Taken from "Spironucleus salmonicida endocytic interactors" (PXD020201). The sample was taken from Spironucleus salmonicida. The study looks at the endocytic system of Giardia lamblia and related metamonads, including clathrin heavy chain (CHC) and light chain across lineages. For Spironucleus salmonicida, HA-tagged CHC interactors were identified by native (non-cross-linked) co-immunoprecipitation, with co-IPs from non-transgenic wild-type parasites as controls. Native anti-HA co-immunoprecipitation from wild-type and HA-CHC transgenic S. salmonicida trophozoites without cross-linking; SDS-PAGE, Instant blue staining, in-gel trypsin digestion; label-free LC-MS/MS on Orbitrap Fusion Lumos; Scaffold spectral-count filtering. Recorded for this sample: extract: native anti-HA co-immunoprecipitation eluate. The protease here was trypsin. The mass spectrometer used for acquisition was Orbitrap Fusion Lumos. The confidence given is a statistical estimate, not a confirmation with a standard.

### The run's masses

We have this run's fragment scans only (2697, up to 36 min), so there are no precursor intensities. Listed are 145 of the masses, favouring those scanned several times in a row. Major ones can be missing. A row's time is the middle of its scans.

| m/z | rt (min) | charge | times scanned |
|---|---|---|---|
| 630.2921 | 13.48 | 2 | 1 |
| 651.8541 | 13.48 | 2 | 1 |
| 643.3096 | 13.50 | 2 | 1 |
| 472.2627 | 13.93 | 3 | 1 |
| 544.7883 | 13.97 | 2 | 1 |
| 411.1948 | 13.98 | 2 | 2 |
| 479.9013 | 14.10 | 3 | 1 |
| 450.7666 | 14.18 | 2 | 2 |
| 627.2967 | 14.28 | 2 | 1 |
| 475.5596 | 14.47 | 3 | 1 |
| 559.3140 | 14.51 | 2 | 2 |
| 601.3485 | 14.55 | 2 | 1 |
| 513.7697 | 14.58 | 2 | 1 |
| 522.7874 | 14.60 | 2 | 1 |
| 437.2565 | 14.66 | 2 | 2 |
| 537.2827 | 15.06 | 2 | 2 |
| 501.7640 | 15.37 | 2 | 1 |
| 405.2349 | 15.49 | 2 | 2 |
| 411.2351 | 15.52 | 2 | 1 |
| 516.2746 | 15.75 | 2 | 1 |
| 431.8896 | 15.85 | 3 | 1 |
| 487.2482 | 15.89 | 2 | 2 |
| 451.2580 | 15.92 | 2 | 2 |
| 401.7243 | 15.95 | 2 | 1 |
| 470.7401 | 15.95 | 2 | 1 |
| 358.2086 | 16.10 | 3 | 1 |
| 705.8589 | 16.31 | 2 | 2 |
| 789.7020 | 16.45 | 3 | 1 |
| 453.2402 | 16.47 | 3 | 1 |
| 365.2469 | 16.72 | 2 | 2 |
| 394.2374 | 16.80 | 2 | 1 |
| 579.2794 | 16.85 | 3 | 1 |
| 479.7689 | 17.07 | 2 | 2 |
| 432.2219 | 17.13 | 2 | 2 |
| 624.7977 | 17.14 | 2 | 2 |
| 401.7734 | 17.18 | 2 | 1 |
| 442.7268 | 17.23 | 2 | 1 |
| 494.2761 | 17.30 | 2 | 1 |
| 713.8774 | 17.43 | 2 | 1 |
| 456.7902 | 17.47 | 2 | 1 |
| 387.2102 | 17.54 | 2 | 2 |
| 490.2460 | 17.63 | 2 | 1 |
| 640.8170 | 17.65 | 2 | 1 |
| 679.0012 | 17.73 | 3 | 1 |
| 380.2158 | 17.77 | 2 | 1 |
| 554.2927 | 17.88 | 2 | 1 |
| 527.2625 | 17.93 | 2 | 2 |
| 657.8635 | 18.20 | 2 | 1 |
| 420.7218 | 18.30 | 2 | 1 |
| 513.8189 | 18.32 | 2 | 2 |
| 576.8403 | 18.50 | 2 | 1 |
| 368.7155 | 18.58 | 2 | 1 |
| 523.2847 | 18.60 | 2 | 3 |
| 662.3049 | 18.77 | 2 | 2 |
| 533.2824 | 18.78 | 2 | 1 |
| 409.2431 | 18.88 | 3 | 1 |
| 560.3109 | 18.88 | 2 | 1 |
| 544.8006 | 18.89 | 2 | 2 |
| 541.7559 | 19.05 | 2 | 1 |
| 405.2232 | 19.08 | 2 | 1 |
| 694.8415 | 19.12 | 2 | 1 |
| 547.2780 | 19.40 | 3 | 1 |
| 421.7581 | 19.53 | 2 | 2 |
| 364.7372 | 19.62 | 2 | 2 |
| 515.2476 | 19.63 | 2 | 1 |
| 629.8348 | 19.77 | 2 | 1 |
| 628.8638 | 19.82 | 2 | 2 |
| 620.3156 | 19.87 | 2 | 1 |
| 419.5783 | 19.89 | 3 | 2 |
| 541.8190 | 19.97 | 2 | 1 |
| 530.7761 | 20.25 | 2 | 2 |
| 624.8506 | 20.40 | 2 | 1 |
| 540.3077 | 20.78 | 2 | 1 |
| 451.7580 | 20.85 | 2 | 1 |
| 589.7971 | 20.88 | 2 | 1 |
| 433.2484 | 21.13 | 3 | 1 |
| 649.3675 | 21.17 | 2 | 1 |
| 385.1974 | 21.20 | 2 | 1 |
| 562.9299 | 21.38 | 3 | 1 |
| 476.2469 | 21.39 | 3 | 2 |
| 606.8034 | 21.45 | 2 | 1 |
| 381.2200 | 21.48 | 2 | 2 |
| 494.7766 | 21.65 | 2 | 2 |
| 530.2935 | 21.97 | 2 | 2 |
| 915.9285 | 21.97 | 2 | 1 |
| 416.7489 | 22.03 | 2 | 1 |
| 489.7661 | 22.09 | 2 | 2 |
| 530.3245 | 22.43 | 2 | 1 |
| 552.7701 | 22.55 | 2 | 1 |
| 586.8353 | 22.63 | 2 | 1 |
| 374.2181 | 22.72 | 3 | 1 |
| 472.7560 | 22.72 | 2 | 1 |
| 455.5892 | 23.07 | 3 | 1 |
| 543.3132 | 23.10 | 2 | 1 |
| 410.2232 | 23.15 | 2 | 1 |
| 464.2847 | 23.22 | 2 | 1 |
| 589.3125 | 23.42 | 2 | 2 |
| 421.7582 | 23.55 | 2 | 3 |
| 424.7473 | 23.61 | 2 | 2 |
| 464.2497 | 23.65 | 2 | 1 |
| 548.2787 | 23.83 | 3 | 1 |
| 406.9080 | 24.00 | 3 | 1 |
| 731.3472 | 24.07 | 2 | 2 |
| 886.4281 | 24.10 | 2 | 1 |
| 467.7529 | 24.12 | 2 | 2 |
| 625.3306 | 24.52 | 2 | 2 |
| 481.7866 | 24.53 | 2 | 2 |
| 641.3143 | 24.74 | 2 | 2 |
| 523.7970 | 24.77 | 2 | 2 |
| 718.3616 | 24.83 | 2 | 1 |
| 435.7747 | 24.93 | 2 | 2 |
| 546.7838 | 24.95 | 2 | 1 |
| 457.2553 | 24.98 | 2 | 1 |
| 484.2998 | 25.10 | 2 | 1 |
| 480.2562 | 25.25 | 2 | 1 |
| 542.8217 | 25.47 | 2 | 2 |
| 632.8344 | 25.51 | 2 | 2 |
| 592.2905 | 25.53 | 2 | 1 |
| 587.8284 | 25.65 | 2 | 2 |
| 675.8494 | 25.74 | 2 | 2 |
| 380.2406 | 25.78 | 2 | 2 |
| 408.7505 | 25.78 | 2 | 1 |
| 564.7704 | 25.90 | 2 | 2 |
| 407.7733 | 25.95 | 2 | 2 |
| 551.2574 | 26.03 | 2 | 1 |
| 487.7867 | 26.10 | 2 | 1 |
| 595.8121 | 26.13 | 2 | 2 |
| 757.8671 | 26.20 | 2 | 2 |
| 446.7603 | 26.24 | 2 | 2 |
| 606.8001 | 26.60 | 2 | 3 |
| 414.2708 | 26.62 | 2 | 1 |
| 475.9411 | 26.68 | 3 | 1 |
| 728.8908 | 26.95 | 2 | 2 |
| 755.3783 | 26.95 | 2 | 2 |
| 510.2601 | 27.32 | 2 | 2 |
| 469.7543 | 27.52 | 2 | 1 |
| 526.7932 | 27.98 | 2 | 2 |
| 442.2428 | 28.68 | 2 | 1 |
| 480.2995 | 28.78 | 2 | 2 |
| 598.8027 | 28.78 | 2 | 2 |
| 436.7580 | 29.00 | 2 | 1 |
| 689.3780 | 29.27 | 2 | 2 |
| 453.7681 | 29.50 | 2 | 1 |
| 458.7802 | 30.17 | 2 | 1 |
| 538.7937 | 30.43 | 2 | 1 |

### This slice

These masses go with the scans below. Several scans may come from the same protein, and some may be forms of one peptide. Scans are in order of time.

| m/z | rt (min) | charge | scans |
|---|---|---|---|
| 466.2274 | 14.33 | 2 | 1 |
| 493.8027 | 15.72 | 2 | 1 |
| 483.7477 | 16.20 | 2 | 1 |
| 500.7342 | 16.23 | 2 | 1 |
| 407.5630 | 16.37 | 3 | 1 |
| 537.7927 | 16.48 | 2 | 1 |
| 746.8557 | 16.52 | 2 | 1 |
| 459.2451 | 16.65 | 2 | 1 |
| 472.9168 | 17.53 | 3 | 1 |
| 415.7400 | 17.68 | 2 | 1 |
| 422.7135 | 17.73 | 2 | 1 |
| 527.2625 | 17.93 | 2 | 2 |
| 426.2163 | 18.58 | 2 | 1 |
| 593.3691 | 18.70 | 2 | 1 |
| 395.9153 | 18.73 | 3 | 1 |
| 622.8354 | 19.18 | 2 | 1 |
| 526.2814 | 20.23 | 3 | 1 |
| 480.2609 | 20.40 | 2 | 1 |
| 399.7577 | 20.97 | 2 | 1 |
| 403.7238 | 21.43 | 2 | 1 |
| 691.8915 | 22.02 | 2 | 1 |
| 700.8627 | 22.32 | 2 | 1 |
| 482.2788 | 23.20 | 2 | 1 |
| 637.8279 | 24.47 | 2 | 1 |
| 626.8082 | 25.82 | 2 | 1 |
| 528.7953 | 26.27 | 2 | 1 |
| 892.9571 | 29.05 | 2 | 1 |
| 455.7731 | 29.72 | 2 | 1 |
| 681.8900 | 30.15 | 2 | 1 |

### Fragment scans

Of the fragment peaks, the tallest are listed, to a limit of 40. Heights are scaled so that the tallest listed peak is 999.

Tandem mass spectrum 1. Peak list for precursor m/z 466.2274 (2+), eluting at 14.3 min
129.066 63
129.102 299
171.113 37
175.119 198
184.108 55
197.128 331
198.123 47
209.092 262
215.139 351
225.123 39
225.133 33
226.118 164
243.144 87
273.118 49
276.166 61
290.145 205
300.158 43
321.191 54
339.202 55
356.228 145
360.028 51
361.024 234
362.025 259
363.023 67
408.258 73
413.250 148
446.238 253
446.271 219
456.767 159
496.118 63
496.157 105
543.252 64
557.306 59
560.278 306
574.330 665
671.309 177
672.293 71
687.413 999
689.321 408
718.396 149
Candidates:
- EIENGVDR, 99%
Identified fragments:
m/z 175.119: y1+
m/z 215.139: a2+
m/z 225.123: b2-H2O+
m/z 273.118: y2-NH3+
m/z 290.145: y2+
m/z 446.238: y4+
m/z 560.278: y5+
m/z 671.309: y6-H2O+
m/z 672.293: y6-NH3+
m/z 689.321: y6+

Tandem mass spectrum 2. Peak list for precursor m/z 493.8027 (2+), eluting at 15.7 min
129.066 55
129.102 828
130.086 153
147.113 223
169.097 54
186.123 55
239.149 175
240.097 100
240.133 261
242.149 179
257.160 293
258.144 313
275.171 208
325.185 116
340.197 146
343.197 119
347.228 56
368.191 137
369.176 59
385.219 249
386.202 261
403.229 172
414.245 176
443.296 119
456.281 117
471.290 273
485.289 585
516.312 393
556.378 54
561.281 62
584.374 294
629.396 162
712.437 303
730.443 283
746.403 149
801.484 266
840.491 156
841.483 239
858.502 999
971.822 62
Candidates:
- KGATILQQK, 99%
Identified fragments:
m/z 129.066: internal-GA
m/z 129.102: y1-H2O+
m/z 130.086: y1-NH3+
m/z 147.113: y1+
m/z 169.097: b2-NH3+
m/z 186.123: b2+
m/z 239.149: b3-H2O+
m/z 240.133: b3-NH3+
m/z 242.149: internal-LQ
m/z 257.160: b3+
m/z 258.144: y2-NH3+
m/z 275.171: y2+
m/z 340.197: b4-H2O+
m/z 343.197: internal-GATI
m/z 385.219: y3-H2O+
m/z 386.202: y3-NH3+
m/z 403.229: y3+
m/z 443.296: a5+
m/z 456.281: internal-TILQ
m/z 471.290: b5+
m/z 485.289: p-NH3++
m/z 516.312: y4+
m/z 556.378: a6+
m/z 584.374: b6+
m/z 629.396: y5+
m/z 712.437: b7+
m/z 730.443: y6+
m/z 801.484: y7+
m/z 840.491: b8+
m/z 841.483: y8-NH3+
m/z 858.502: y8+

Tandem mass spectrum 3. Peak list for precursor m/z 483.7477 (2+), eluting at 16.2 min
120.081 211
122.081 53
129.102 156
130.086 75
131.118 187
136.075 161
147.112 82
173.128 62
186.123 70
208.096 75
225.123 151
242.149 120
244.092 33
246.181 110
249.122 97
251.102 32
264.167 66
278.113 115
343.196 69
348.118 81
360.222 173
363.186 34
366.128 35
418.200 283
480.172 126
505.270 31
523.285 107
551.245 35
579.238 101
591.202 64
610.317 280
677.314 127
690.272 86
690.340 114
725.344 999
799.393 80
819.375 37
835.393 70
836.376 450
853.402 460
Candidates:
- IQDSYNVK, 99%
Identified fragments:
m/z 129.102: y1-H2O+
m/z 130.086: y1-NH3+
m/z 136.075: immonium Y
m/z 147.112: y1+
m/z 225.123: b2-NH3+
m/z 242.149: b2+
m/z 244.092: internal-QD
m/z 246.181: y2+
m/z 251.102: internal-SY
m/z 278.113: internal-YN
m/z 343.196: y3-NH3+
m/z 348.118: internal-DSY-H2O
m/z 360.222: y3+
m/z 366.128: internal-DSY
m/z 418.200: y7-H2O++
m/z 480.172: internal-DSYN
m/z 523.285: y4+
m/z 610.317: y5+
m/z 725.344: y6+
m/z 835.393: y7-H2O+
m/z 836.376: y7-NH3+
m/z 853.402: y7+

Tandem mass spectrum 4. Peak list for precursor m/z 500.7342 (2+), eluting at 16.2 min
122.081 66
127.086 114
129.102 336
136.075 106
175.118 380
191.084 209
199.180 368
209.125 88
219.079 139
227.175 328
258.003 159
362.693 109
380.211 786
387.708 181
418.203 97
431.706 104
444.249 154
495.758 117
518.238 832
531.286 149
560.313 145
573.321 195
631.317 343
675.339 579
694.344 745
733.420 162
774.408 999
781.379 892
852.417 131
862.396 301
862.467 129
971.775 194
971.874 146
Candidates:
- M[Oxidation]ASYINER picked at isotope +1, 99%
Identified fragments:
m/z 136.075: immonium Y
m/z 175.118: y1+
m/z 191.084: a2+
m/z 219.079: b2+
m/z 418.203: y3+
m/z 531.286: y4+
m/z 694.344: y5+
m/z 781.379: y6+
m/z 852.417: y7+

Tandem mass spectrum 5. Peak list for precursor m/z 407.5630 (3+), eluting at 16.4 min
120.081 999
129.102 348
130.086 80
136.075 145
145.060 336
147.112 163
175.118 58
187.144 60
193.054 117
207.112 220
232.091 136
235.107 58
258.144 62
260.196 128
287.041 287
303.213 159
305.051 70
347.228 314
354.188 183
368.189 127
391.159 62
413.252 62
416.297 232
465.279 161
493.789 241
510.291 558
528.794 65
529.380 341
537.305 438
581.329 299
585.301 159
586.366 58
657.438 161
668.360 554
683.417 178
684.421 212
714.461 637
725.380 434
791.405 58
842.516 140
Candidates:
- FSGSQGQIIRK, 99%
Identified fragments:
m/z 120.081: immonium F
m/z 129.102: y1-H2O+
m/z 130.086: y1-NH3+
m/z 147.112: y1+
m/z 207.112: a2+
m/z 235.107: b2+
m/z 303.213: y2+
m/z 413.252: y7-NH3++
m/z 416.297: y3+
m/z 465.279: y8++
m/z 493.789: y9++
m/z 528.794: y10-NH3++
m/z 529.380: y4+
m/z 537.305: y10++
m/z 657.438: y5+
m/z 714.461: y6+
m/z 842.516: y7+
Another precursor seems to contribute: SGSAYSLK, charge 2, m/z 406.71; its peaks: b2+ 145.060, b3+ 232.091, y2+ 260.196, y3+ 347.228, y4+ 510.291, y5+ 581.329, y6+ 668.360, y7+ 725.380

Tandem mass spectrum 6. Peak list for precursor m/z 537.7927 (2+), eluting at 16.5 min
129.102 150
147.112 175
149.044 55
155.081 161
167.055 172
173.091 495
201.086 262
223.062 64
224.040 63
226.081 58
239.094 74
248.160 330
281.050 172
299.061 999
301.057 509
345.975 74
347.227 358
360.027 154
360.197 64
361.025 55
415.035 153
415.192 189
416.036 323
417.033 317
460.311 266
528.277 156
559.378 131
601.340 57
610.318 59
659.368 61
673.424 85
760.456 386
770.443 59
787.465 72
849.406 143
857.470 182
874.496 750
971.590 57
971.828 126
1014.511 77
Candidates:
- AENSNVIVTK, 99%
Identified fragments:
m/z 129.102: y1-H2O+
m/z 147.112: y1+
m/z 173.091: a2+
m/z 201.086: b2+
m/z 248.160: y2+
m/z 347.227: y3+
m/z 415.192: internal-NSNV
m/z 460.311: y4+
m/z 559.378: y5+
m/z 673.424: y6+
m/z 760.456: y7+
m/z 857.470: y8-NH3+
m/z 874.496: y8+

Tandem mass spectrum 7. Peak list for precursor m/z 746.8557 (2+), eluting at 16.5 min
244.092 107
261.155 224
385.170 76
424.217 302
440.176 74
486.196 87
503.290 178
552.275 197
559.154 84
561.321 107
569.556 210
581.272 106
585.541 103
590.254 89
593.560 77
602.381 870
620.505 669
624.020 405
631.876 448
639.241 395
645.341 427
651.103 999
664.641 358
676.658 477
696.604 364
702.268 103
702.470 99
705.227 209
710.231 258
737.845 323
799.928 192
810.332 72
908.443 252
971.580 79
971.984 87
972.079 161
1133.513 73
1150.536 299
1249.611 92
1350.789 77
Candidates:
- QDVNQDQIQYNK, 99%
Identified fragments:
m/z 244.092: b2+
m/z 261.155: y2+
m/z 424.217: y3+
m/z 440.176: b4-NH3+
m/z 486.196: internal-NQDQ
m/z 552.275: y4+
m/z 737.845: p-H2O++
m/z 810.332: b7-H2O+
m/z 908.443: y7+
m/z 1133.513: y9-NH3+
m/z 1150.536: y9+
m/z 1249.611: y10+

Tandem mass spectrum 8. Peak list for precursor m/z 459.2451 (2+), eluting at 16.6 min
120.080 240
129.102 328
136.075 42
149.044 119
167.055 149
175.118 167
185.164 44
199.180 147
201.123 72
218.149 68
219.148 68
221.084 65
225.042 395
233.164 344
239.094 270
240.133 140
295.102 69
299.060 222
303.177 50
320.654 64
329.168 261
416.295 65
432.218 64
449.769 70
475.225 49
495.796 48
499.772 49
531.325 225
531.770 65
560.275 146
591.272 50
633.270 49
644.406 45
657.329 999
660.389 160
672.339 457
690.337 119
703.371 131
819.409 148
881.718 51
Candidates:
- FIPQEQR, 90%
Identified fragments:
m/z 120.080: immonium F
m/z 175.118: y1+
m/z 233.164: a2+
m/z 303.177: y2+
m/z 320.654: y5-NH3++
m/z 329.168: y5++
m/z 432.218: y3+
m/z 560.275: y4+
m/z 657.329: y5+

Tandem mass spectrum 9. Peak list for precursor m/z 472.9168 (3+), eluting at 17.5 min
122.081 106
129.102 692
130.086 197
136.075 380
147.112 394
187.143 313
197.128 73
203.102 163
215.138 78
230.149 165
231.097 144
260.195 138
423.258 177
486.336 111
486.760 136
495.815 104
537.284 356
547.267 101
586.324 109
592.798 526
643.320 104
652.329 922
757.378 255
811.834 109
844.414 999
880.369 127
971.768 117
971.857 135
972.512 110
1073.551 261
Candidates:
- ITETKSGNYYIK, 99%
Identified fragments:
m/z 129.102: y1-H2O+
m/z 130.086: y1-NH3+
m/z 136.075: immonium Y
m/z 147.112: y1+
m/z 187.143: a2+
m/z 197.128: b2-H2O+
m/z 203.102: internal-TE-CO
m/z 215.138: b2+
m/z 230.149: internal-TK
m/z 231.097: internal-TE
m/z 260.195: y2+
m/z 423.258: y3+
m/z 486.760: y8++
m/z 537.284: y9++
m/z 586.324: y4+
m/z 592.798: y10-H2O++
m/z 643.320: b6-NH3+
m/z 652.329: y11++
m/z 757.378: y6+
m/z 844.414: y7+
m/z 972.512: y8+
m/z 1073.551: y9+

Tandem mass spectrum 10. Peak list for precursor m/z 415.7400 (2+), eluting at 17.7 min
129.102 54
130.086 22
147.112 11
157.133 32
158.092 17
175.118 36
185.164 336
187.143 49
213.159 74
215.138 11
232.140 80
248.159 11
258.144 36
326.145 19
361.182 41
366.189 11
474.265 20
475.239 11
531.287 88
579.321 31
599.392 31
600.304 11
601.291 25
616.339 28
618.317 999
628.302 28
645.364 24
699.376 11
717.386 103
Candidates:
- LVSGIEGR, 99%
Identified fragments:
m/z 158.092: y1-NH3+
m/z 175.118: y1+
m/z 185.164: a2+
m/z 213.159: b2+
m/z 232.140: y2+
m/z 258.144: internal-SGI
m/z 361.182: y3+
m/z 474.265: y4+
m/z 531.287: y5+
m/z 600.304: y6-H2O+
m/z 601.291: y6-NH3+
m/z 618.317: y6+
m/z 699.376: y7-H2O+
m/z 717.386: y7+

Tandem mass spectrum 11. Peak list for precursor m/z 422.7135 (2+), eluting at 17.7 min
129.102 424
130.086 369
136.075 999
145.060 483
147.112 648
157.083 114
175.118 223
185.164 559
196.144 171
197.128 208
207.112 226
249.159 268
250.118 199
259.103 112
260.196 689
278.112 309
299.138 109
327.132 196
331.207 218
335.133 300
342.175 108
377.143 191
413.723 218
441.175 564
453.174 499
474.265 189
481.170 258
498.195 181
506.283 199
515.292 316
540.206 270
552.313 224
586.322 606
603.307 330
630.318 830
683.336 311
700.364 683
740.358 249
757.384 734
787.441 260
Relative to scan 9, this peptide measures about 572.32 Da lighter. The peaks in common include scan 9's y1+, y2+, y4+ and y6+.
Candidates:
- SGNYYIK, 99%
Identified fragments:
m/z 129.102: y1-H2O+
m/z 130.086: y1-NH3+
m/z 136.075: immonium Y
m/z 145.060: b2+
m/z 147.112: y1+
m/z 250.118: internal-NY-CO
m/z 259.103: b3+
m/z 260.196: y2+
m/z 278.112: internal-NY
m/z 299.138: internal-YY-CO
m/z 327.132: internal-YY
m/z 335.133: internal-GNY
m/z 342.175: y5-NH3++
m/z 441.175: internal-NYY
m/z 498.195: internal-GNYY
m/z 586.322: y4+
m/z 683.336: y5-NH3+
m/z 700.364: y5+
m/z 740.358: y6-NH3+
m/z 757.384: y6+

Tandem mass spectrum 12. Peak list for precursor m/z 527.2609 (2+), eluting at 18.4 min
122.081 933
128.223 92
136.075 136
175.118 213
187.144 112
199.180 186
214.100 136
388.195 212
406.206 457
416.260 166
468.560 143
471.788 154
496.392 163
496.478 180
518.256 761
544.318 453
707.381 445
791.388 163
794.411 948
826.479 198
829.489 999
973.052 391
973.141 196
Candidates:
- QMSYQQIR, 99%
Identified fragments:
m/z 136.075: immonium Y
m/z 175.118: y1+
m/z 416.260: y3+
m/z 518.256: p-H2O++
m/z 544.318: y4+
m/z 707.381: y5+
m/z 794.411: y6+

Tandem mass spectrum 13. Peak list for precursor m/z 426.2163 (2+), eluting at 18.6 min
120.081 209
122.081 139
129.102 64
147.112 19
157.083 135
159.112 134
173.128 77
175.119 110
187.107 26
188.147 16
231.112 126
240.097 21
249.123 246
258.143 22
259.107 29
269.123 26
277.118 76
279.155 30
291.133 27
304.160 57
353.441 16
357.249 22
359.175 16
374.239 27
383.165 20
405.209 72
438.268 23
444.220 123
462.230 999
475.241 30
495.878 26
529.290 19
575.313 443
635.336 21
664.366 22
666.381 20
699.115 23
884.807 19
Candidates:
- EFIGTER, 99%
Identified fragments:
m/z 120.081: immonium F
m/z 175.119: y1+
m/z 249.123: a2+
m/z 259.107: b2-H2O+
m/z 277.118: b2+
m/z 279.155: y5-H2O++
m/z 304.160: y2+
m/z 405.209: y3+
m/z 444.220: y4-H2O+
m/z 462.230: y4+
m/z 575.313: y5+

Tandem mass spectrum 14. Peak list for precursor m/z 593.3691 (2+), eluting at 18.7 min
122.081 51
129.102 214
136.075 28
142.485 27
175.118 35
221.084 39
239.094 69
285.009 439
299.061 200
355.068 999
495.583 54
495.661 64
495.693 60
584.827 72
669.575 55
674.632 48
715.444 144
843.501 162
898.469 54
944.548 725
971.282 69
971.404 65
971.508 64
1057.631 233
Candidates:
- KITQTQVLVR, 99%
Identified fragments:
m/z 175.118: y1+
m/z 715.444: y6+
m/z 843.501: y7+
m/z 944.548: y8+
m/z 1057.631: y9+

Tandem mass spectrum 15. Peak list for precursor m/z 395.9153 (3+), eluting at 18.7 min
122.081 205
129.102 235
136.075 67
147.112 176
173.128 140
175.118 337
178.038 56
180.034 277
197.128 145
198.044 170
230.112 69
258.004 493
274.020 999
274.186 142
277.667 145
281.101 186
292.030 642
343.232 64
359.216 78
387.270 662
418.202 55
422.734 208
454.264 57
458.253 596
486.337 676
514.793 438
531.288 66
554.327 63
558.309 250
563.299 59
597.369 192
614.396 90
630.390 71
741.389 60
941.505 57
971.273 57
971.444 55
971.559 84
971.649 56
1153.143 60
Candidates:
- KITQTQVLVR, 99%
Identified fragments:
m/z 175.118: y1+
m/z 274.186: y2+
m/z 277.667: b5-H2O++
m/z 343.232: b3+
m/z 387.270: y3+
m/z 454.264: b4-NH3+
m/z 486.337: y4+
m/z 554.327: b5-H2O+
m/z 597.369: y5-NH3+
m/z 614.396: y5+

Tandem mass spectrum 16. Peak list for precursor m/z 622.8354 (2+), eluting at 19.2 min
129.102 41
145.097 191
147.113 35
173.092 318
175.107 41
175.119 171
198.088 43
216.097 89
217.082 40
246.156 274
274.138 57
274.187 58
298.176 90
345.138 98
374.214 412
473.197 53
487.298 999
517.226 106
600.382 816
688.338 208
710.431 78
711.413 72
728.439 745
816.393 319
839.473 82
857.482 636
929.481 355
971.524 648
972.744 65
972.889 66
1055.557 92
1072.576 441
Candidates:
- TATNEQILQAR, 99%
Identified fragments:
m/z 145.097: a2+
m/z 173.092: b2+
m/z 175.119: y1+
m/z 198.088: internal-TN-H2O
m/z 216.097: internal-TN
m/z 246.156: y2+
m/z 274.138: b3+
m/z 345.138: internal-TNE
m/z 374.214: y3+
m/z 473.197: internal-TNEQ
m/z 487.298: y4+
m/z 517.226: b5+
m/z 600.382: y5+
m/z 711.413: y6-NH3+
m/z 728.439: y6+
m/z 839.473: y7-H2O+
m/z 857.482: y7+
m/z 971.524: y8+
m/z 1072.576: y9+

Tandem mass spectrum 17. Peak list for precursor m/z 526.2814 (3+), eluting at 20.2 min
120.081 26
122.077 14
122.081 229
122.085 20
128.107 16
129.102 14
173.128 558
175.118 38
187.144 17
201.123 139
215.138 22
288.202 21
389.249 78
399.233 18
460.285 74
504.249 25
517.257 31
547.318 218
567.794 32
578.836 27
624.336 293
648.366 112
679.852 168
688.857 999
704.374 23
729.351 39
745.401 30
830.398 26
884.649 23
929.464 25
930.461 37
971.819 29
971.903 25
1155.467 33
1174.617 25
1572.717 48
Candidates:
- SLELRSNETSATLR, 99%
Identified fragments:
m/z 173.128: a2+
m/z 175.118: y1+
m/z 187.144: internal-TL-CO
m/z 201.123: b2+
m/z 215.138: internal-TL
m/z 288.202: y2+
m/z 389.249: y3+
m/z 399.233: internal-ELR
m/z 460.285: y4+
m/z 547.318: y5+
m/z 567.794: y10++
m/z 624.336: y11++
m/z 648.366: y6+
m/z 679.852: y12-H2O++
m/z 688.857: y12++
m/z 745.401: y13++
m/z 929.464: b8+

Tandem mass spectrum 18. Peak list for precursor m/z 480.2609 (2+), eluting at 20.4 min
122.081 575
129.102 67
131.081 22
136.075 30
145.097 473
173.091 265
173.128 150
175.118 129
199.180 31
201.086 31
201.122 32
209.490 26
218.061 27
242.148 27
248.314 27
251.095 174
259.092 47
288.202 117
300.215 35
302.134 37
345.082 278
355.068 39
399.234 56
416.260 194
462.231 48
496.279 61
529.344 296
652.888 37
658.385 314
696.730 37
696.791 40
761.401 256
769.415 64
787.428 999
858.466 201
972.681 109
Candidates:
- TAEELQLR, 99%
Identified fragments:
m/z 145.097: a2+
m/z 173.091: b2+
m/z 175.118: y1+
m/z 201.086: internal-AE
m/z 242.148: internal-LQ
m/z 259.092: internal-EE
m/z 288.202: y2+
m/z 302.134: b3+
m/z 399.234: y3-NH3+
m/z 416.260: y3+
m/z 529.344: y4+
m/z 658.385: y5+
m/z 769.415: y6-H2O+
m/z 787.428: y6+
m/z 858.466: y7+

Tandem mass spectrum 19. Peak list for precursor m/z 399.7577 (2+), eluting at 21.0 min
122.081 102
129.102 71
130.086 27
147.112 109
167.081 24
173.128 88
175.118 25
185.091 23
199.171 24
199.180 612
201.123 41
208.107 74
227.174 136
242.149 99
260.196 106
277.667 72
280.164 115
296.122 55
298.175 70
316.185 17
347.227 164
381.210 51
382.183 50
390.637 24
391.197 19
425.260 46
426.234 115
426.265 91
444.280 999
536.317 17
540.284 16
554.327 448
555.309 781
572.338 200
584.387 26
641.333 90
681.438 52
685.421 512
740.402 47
Candidates:
- ILQPSLK, 98%
Identified fragments:
m/z 129.102: y1-H2O+
m/z 130.086: y1-NH3+
m/z 147.112: y1+
m/z 167.081: internal-PS-H2O
m/z 185.091: internal-PS
m/z 199.180: a2+
m/z 227.174: b2+
m/z 242.149: internal-LQ
m/z 260.196: y2+
m/z 277.667: y5-H2O++
m/z 280.164: internal-PSL-H2O
m/z 298.175: internal-PSL
m/z 347.227: y3+
m/z 426.234: internal-LQPS
m/z 426.265: y4-H2O+
m/z 444.280: y4+
m/z 554.327: y5-H2O+
m/z 555.309: y5-NH3+
m/z 572.338: y5+
m/z 685.421: y6+
Another precursor seems to contribute: LSGVTVTDLHR, charge 3, m/z 399.89; its peaks: y1+ 175.118, b2+ 201.123, y3+ 425.260, y4+ 540.284, y5+ 641.333, y6+ 740.402

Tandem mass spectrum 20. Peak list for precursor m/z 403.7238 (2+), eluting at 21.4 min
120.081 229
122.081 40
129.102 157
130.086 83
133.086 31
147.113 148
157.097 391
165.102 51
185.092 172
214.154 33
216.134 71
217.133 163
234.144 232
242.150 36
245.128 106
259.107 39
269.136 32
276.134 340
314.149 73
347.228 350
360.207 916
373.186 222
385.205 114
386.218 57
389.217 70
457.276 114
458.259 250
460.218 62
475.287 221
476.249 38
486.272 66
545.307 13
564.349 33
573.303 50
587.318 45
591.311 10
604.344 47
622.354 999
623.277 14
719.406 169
Candidates:
- SPFQLSK, 99%
Identified fragments:
m/z 120.081: immonium F
m/z 129.102: y1-H2O+
m/z 130.086: y1-NH3+
m/z 147.113: y1+
m/z 157.097: a2+
m/z 185.092: b2+
m/z 214.154: internal-QL-CO
m/z 216.134: y2-H2O+
m/z 217.133: internal-PF-CO
m/z 234.144: y2+
m/z 242.150: internal-QL
m/z 245.128: internal-PF
m/z 276.134: internal-FQ
m/z 314.149: b3-H2O+
m/z 347.228: y3+
m/z 360.207: y6++
m/z 373.186: internal-PFQ
m/z 389.217: internal-FQL
m/z 457.276: y4-H2O+
m/z 458.259: y4-NH3+
m/z 460.218: b4+
m/z 475.287: y4+
m/z 476.249: internal-FQLS
m/z 486.272: internal-PFQL
m/z 545.307: a5+
m/z 573.303: b5+
m/z 604.344: y5-H2O+
m/z 622.354: y5+
m/z 719.406: y6+

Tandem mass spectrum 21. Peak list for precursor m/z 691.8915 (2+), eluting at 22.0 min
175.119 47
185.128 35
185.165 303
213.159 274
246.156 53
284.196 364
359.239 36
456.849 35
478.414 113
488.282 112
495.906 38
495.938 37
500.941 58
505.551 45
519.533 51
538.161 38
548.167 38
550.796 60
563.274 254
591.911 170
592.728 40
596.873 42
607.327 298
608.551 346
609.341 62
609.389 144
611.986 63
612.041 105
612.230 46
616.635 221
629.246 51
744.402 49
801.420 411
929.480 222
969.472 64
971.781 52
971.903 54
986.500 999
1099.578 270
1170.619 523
Candidates:
- IVALGQGQQEIAR, 99%
Identified fragments:
m/z 175.119: y1+
m/z 185.128: internal-AL
m/z 185.165: a2+
m/z 213.159: b2+
m/z 246.156: y2+
m/z 284.196: b3+
m/z 359.239: y3+
m/z 488.282: y4+
m/z 744.402: y6+
m/z 801.420: y7+
m/z 929.480: y8+
m/z 969.472: y9-NH3+
m/z 986.500: y9+
m/z 1099.578: y10+
m/z 1170.619: y11+

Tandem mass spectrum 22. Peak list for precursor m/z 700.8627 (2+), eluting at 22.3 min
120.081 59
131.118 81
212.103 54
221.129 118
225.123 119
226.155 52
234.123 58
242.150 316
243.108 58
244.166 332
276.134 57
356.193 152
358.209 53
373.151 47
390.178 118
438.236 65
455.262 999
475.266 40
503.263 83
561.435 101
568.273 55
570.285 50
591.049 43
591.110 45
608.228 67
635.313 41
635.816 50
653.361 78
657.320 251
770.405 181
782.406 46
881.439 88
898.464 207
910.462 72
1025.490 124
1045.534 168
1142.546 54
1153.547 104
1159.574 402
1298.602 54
Candidates:
- IQNFQISDPNPK, 99%
Identified fragments:
m/z 120.081: immonium F
m/z 212.103: internal-PN
m/z 225.123: b2-NH3+
m/z 226.155: y2-H2O+
m/z 242.150: b2+
m/z 243.108: internal-QN
m/z 244.166: y2+
m/z 276.134: internal-FQ
m/z 356.193: b3+
m/z 358.209: y3+
m/z 390.178: internal-QNF
m/z 438.236: y4-NH3+
m/z 455.262: y4+
m/z 475.266: a4+
m/z 503.263: b4+
m/z 570.285: y5+
m/z 635.313: y11-H2O++
m/z 635.816: y11-H2O++ isotope
m/z 657.320: y6+
m/z 770.405: y7+
m/z 881.439: y8-NH3+
m/z 898.464: y8+
m/z 1045.534: y9+
m/z 1142.546: y10-NH3+
m/z 1159.574: y10+
Another precursor seems to contribute: TFQDQETYLTR, charge 2, m/z 701.34; its peaks: y5+ 653.361, y6+ 782.406, y7+ 910.462, y8+ 1025.490, y9+ 1153.547

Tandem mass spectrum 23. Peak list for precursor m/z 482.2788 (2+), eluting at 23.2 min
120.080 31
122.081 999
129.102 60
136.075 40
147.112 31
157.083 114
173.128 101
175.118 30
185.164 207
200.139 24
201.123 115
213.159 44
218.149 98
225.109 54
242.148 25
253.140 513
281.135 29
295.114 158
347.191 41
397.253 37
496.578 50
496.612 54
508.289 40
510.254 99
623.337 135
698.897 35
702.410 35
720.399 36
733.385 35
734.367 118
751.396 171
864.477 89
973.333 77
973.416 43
Candidates:
- VLQLYEAK, 99%
Identified fragments:
m/z 129.102: y1-H2O+
m/z 136.075: immonium Y
m/z 147.112: y1+
m/z 185.164: a2+
m/z 200.139: y2-H2O+
m/z 201.123: y2-NH3+
m/z 213.159: b2+
m/z 218.149: y2+
m/z 347.191: y3+
m/z 510.254: y4+
m/z 623.337: y5+
m/z 733.385: y6-H2O+
m/z 734.367: y6-NH3+
m/z 751.396: y6+
m/z 864.477: y7+

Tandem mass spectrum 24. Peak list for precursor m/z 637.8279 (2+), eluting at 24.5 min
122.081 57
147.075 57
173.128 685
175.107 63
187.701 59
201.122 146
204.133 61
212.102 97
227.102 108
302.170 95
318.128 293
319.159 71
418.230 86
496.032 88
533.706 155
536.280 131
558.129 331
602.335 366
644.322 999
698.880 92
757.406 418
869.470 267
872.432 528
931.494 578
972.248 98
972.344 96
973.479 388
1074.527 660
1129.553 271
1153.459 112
Candidates:
- SLTTDLPEVDGK, 99%
Identified fragments:
m/z 173.128: a2+
m/z 201.122: b2+
m/z 204.133: y2+
m/z 227.102: internal-PE
m/z 302.170: b3+
m/z 318.128: internal-TTD
m/z 319.159: y3+
m/z 418.230: y4+
m/z 644.322: y6+
m/z 757.406: y7+
m/z 872.432: y8+
m/z 973.479: y9+
m/z 1074.527: y10+

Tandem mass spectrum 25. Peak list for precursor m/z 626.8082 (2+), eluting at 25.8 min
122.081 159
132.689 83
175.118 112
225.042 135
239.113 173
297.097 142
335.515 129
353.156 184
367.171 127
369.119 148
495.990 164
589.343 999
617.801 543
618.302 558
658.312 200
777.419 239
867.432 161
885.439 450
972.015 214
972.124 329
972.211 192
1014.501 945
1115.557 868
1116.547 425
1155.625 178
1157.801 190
Candidates:
- HTFYDAPFVR, 99%
Identified fragments:
m/z 175.118: y1+
m/z 239.113: b2+
m/z 589.343: y5+
m/z 617.801: p-H2O++
m/z 618.302: p-H2O++ isotope
m/z 867.432: y7+
m/z 1014.501: y8+
m/z 1115.557: y9+

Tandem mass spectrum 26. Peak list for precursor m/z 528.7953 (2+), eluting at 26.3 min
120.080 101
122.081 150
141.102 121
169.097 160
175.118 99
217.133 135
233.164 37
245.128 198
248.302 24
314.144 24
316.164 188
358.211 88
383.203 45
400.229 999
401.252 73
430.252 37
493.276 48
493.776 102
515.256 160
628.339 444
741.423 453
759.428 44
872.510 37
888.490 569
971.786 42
Candidates:
- APFIIDPQR, 99%
Identified fragments:
m/z 120.080: immonium F
m/z 141.102: a2+
m/z 169.097: b2+
m/z 175.118: y1+
m/z 217.133: internal-PF-CO
m/z 245.128: internal-PF
m/z 316.164: b3+
m/z 358.211: internal-PFI
m/z 383.203: y3-NH3+
m/z 400.229: y3+
m/z 493.276: y8++
m/z 515.256: y4+
m/z 628.339: y5+
m/z 741.423: y6+
m/z 888.490: y7+

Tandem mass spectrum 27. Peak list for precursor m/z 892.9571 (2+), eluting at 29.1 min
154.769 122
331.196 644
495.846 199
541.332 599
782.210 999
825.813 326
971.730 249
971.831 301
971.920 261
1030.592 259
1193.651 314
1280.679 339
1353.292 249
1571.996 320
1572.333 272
Candidates:
- TSSTQSYFTQLPLPSK, 90%
Identified fragments:
m/z 331.196: y3+
m/z 541.332: y5+
m/z 1030.592: y9+
m/z 1193.651: y10+
m/z 1280.679: y11+

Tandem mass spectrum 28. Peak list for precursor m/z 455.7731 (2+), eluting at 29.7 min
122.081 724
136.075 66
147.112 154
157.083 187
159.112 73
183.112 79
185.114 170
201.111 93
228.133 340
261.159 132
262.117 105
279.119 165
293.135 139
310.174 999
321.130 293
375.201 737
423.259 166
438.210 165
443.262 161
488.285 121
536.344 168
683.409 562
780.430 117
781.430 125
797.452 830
Candidates:
- INFLIYK, 99%
Identified fragments:
m/z 136.075: immonium Y
m/z 147.112: y1+
m/z 228.133: b2+
m/z 261.159: internal-FL
m/z 262.117: internal-NF
m/z 310.174: y2+
m/z 375.201: b3+
m/z 423.259: y3+
m/z 488.285: b4+
m/z 536.344: y4+
m/z 683.409: y5+
m/z 780.430: y6-NH3+
m/z 797.452: y6+

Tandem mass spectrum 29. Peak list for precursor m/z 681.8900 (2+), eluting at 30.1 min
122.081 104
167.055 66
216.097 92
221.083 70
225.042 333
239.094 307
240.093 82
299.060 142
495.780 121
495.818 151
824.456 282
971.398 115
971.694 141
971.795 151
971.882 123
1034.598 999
Candidates:
- NTLPLPLVQPDR, 90%
Identified fragments:
m/z 216.097: b2+
m/z 824.456: y7+
m/z 1034.598: y9+

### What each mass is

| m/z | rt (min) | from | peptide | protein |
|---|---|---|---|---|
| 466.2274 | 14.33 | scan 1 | EIENGVDR | Uncharacterized protein (V6LMH3) |
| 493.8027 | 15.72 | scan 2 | KGATILQQK | Uncharacterized protein (V6LMH3) |
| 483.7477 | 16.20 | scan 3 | IQDSYNVK | Uncharacterized protein (V6LMH3) |
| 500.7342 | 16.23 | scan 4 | M[Oxidation]ASYINER picked at isotope +1 | Tetratricopeptide repeat protein (V6LDR4) |
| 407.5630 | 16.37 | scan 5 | FSGSQGQIIRK | Dynein heavy chain (V6LX80) |
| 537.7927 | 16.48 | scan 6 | AENSNVIVTK | Uncharacterized protein (V6LMH3) |
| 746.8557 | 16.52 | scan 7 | QDVNQDQIQYNK | Intraflagellar transport protein IFT80 (V6M610) |
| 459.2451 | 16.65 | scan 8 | FIPQEQR | Dynein heavy chain (V6LX80) |
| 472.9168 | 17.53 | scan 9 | ITETKSGNYYIK | Intraflagellar transport protein IFT80 (V6M610) |
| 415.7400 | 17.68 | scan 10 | LVSGIEGR | Tetratricopeptide repeat protein (V6LDR4) |
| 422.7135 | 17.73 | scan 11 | SGNYYIK | Intraflagellar transport protein IFT80 (V6M610) |
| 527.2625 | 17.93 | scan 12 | QMSYQQIR | Uncharacterized protein (V6LKA8) |
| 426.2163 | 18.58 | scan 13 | EFIGTER | Tetratricopeptide repeat protein (V6LDR4) |
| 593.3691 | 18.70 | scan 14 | KITQTQVLVR | Tetratricopeptide repeat protein (V6LDR4) |
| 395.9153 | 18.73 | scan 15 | KITQTQVLVR | Tetratricopeptide repeat protein (V6LDR4) |
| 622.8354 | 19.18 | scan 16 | TATNEQILQAR | Uncharacterized protein (V6LMH3) |
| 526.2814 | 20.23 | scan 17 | SLELRSNETSATLR | Intraflagellar transport protein IFT80 (V6M610) |
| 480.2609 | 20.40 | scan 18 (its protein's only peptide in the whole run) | TAEELQLR | Ubiquitin (V6LAD8) (rests on one peptide) |
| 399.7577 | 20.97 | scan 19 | ILQPSLK | Uncharacterized protein (V6LMH3) |
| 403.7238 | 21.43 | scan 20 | SPFQLSK | Intraflagellar transport protein IFT80 (V6M610) |
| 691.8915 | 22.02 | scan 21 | IVALGQGQQEIAR | Dynein heavy chain (V6LX80) |
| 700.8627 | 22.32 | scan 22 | IQNFQISDPNPK | Uncharacterized protein (V6LMH3) |
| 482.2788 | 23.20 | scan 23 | VLQLYEAK | Dynein heavy chain (V6LX80) |
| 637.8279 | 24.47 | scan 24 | SLTTDLPEVDGK | Dynein heavy chain (V6LX80) |
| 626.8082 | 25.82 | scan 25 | HTFYDAPFVR | Uncharacterized protein (V6LMH3) |
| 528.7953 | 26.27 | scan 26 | APFIIDPQR | Dynein heavy chain (V6LX80) |
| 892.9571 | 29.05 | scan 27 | TSSTQSYFTQLPLPSK | Intraflagellar transport protein IFT80 (V6M610) |
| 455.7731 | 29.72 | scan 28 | INFLIYK | Uncharacterized protein (V6LMH3) |
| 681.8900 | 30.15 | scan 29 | NTLPLPLVQPDR | Uncharacterized protein (V6LKA8) |

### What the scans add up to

- Scans 1, 2, 3, 6, 16, 19, 22, 25 and 28: 9 peptides of Uncharacterized protein (SS50377_14410, V6LMH3). These scans cover residues 173-180, 359-376, 399-408, 632-638, 896-903, 1031-1042 and 1045-1063 of its 1278 residues.
- Scans 4, 10, 13, 14 and 15: 4 peptides of Tetratricopeptide repeat protein (SS50377_17946, V6LDR4). These scans cover residues 730-739, 892-899, 1140-1146 and 1179-1186 of its 1216 residues.
- Scans 5, 8, 21, 23, 24 and 26: 6 peptides of Dynein heavy chain (SS50377_14661, V6LX80). These scans cover residues 487-497, 728-739, 2400-2407, 3968-3976, 4454-4466 and 5006-5012 of its 5071 residues.
- Scans 7, 9, 11, 17, 20 and 27: 6 peptides of Intraflagellar transport protein IFT80 (SS50377_10892, V6M610). These scans cover residues 90-96, 426-439, 487-498, 567-578 and 657-672 of its 959 residues.
- Scans 12 and 29: 2 peptides of Uncharacterized protein (SS50377_15011, V6LKA8). These scans cover residues 140-151 and 973-980 of its 1002 residues.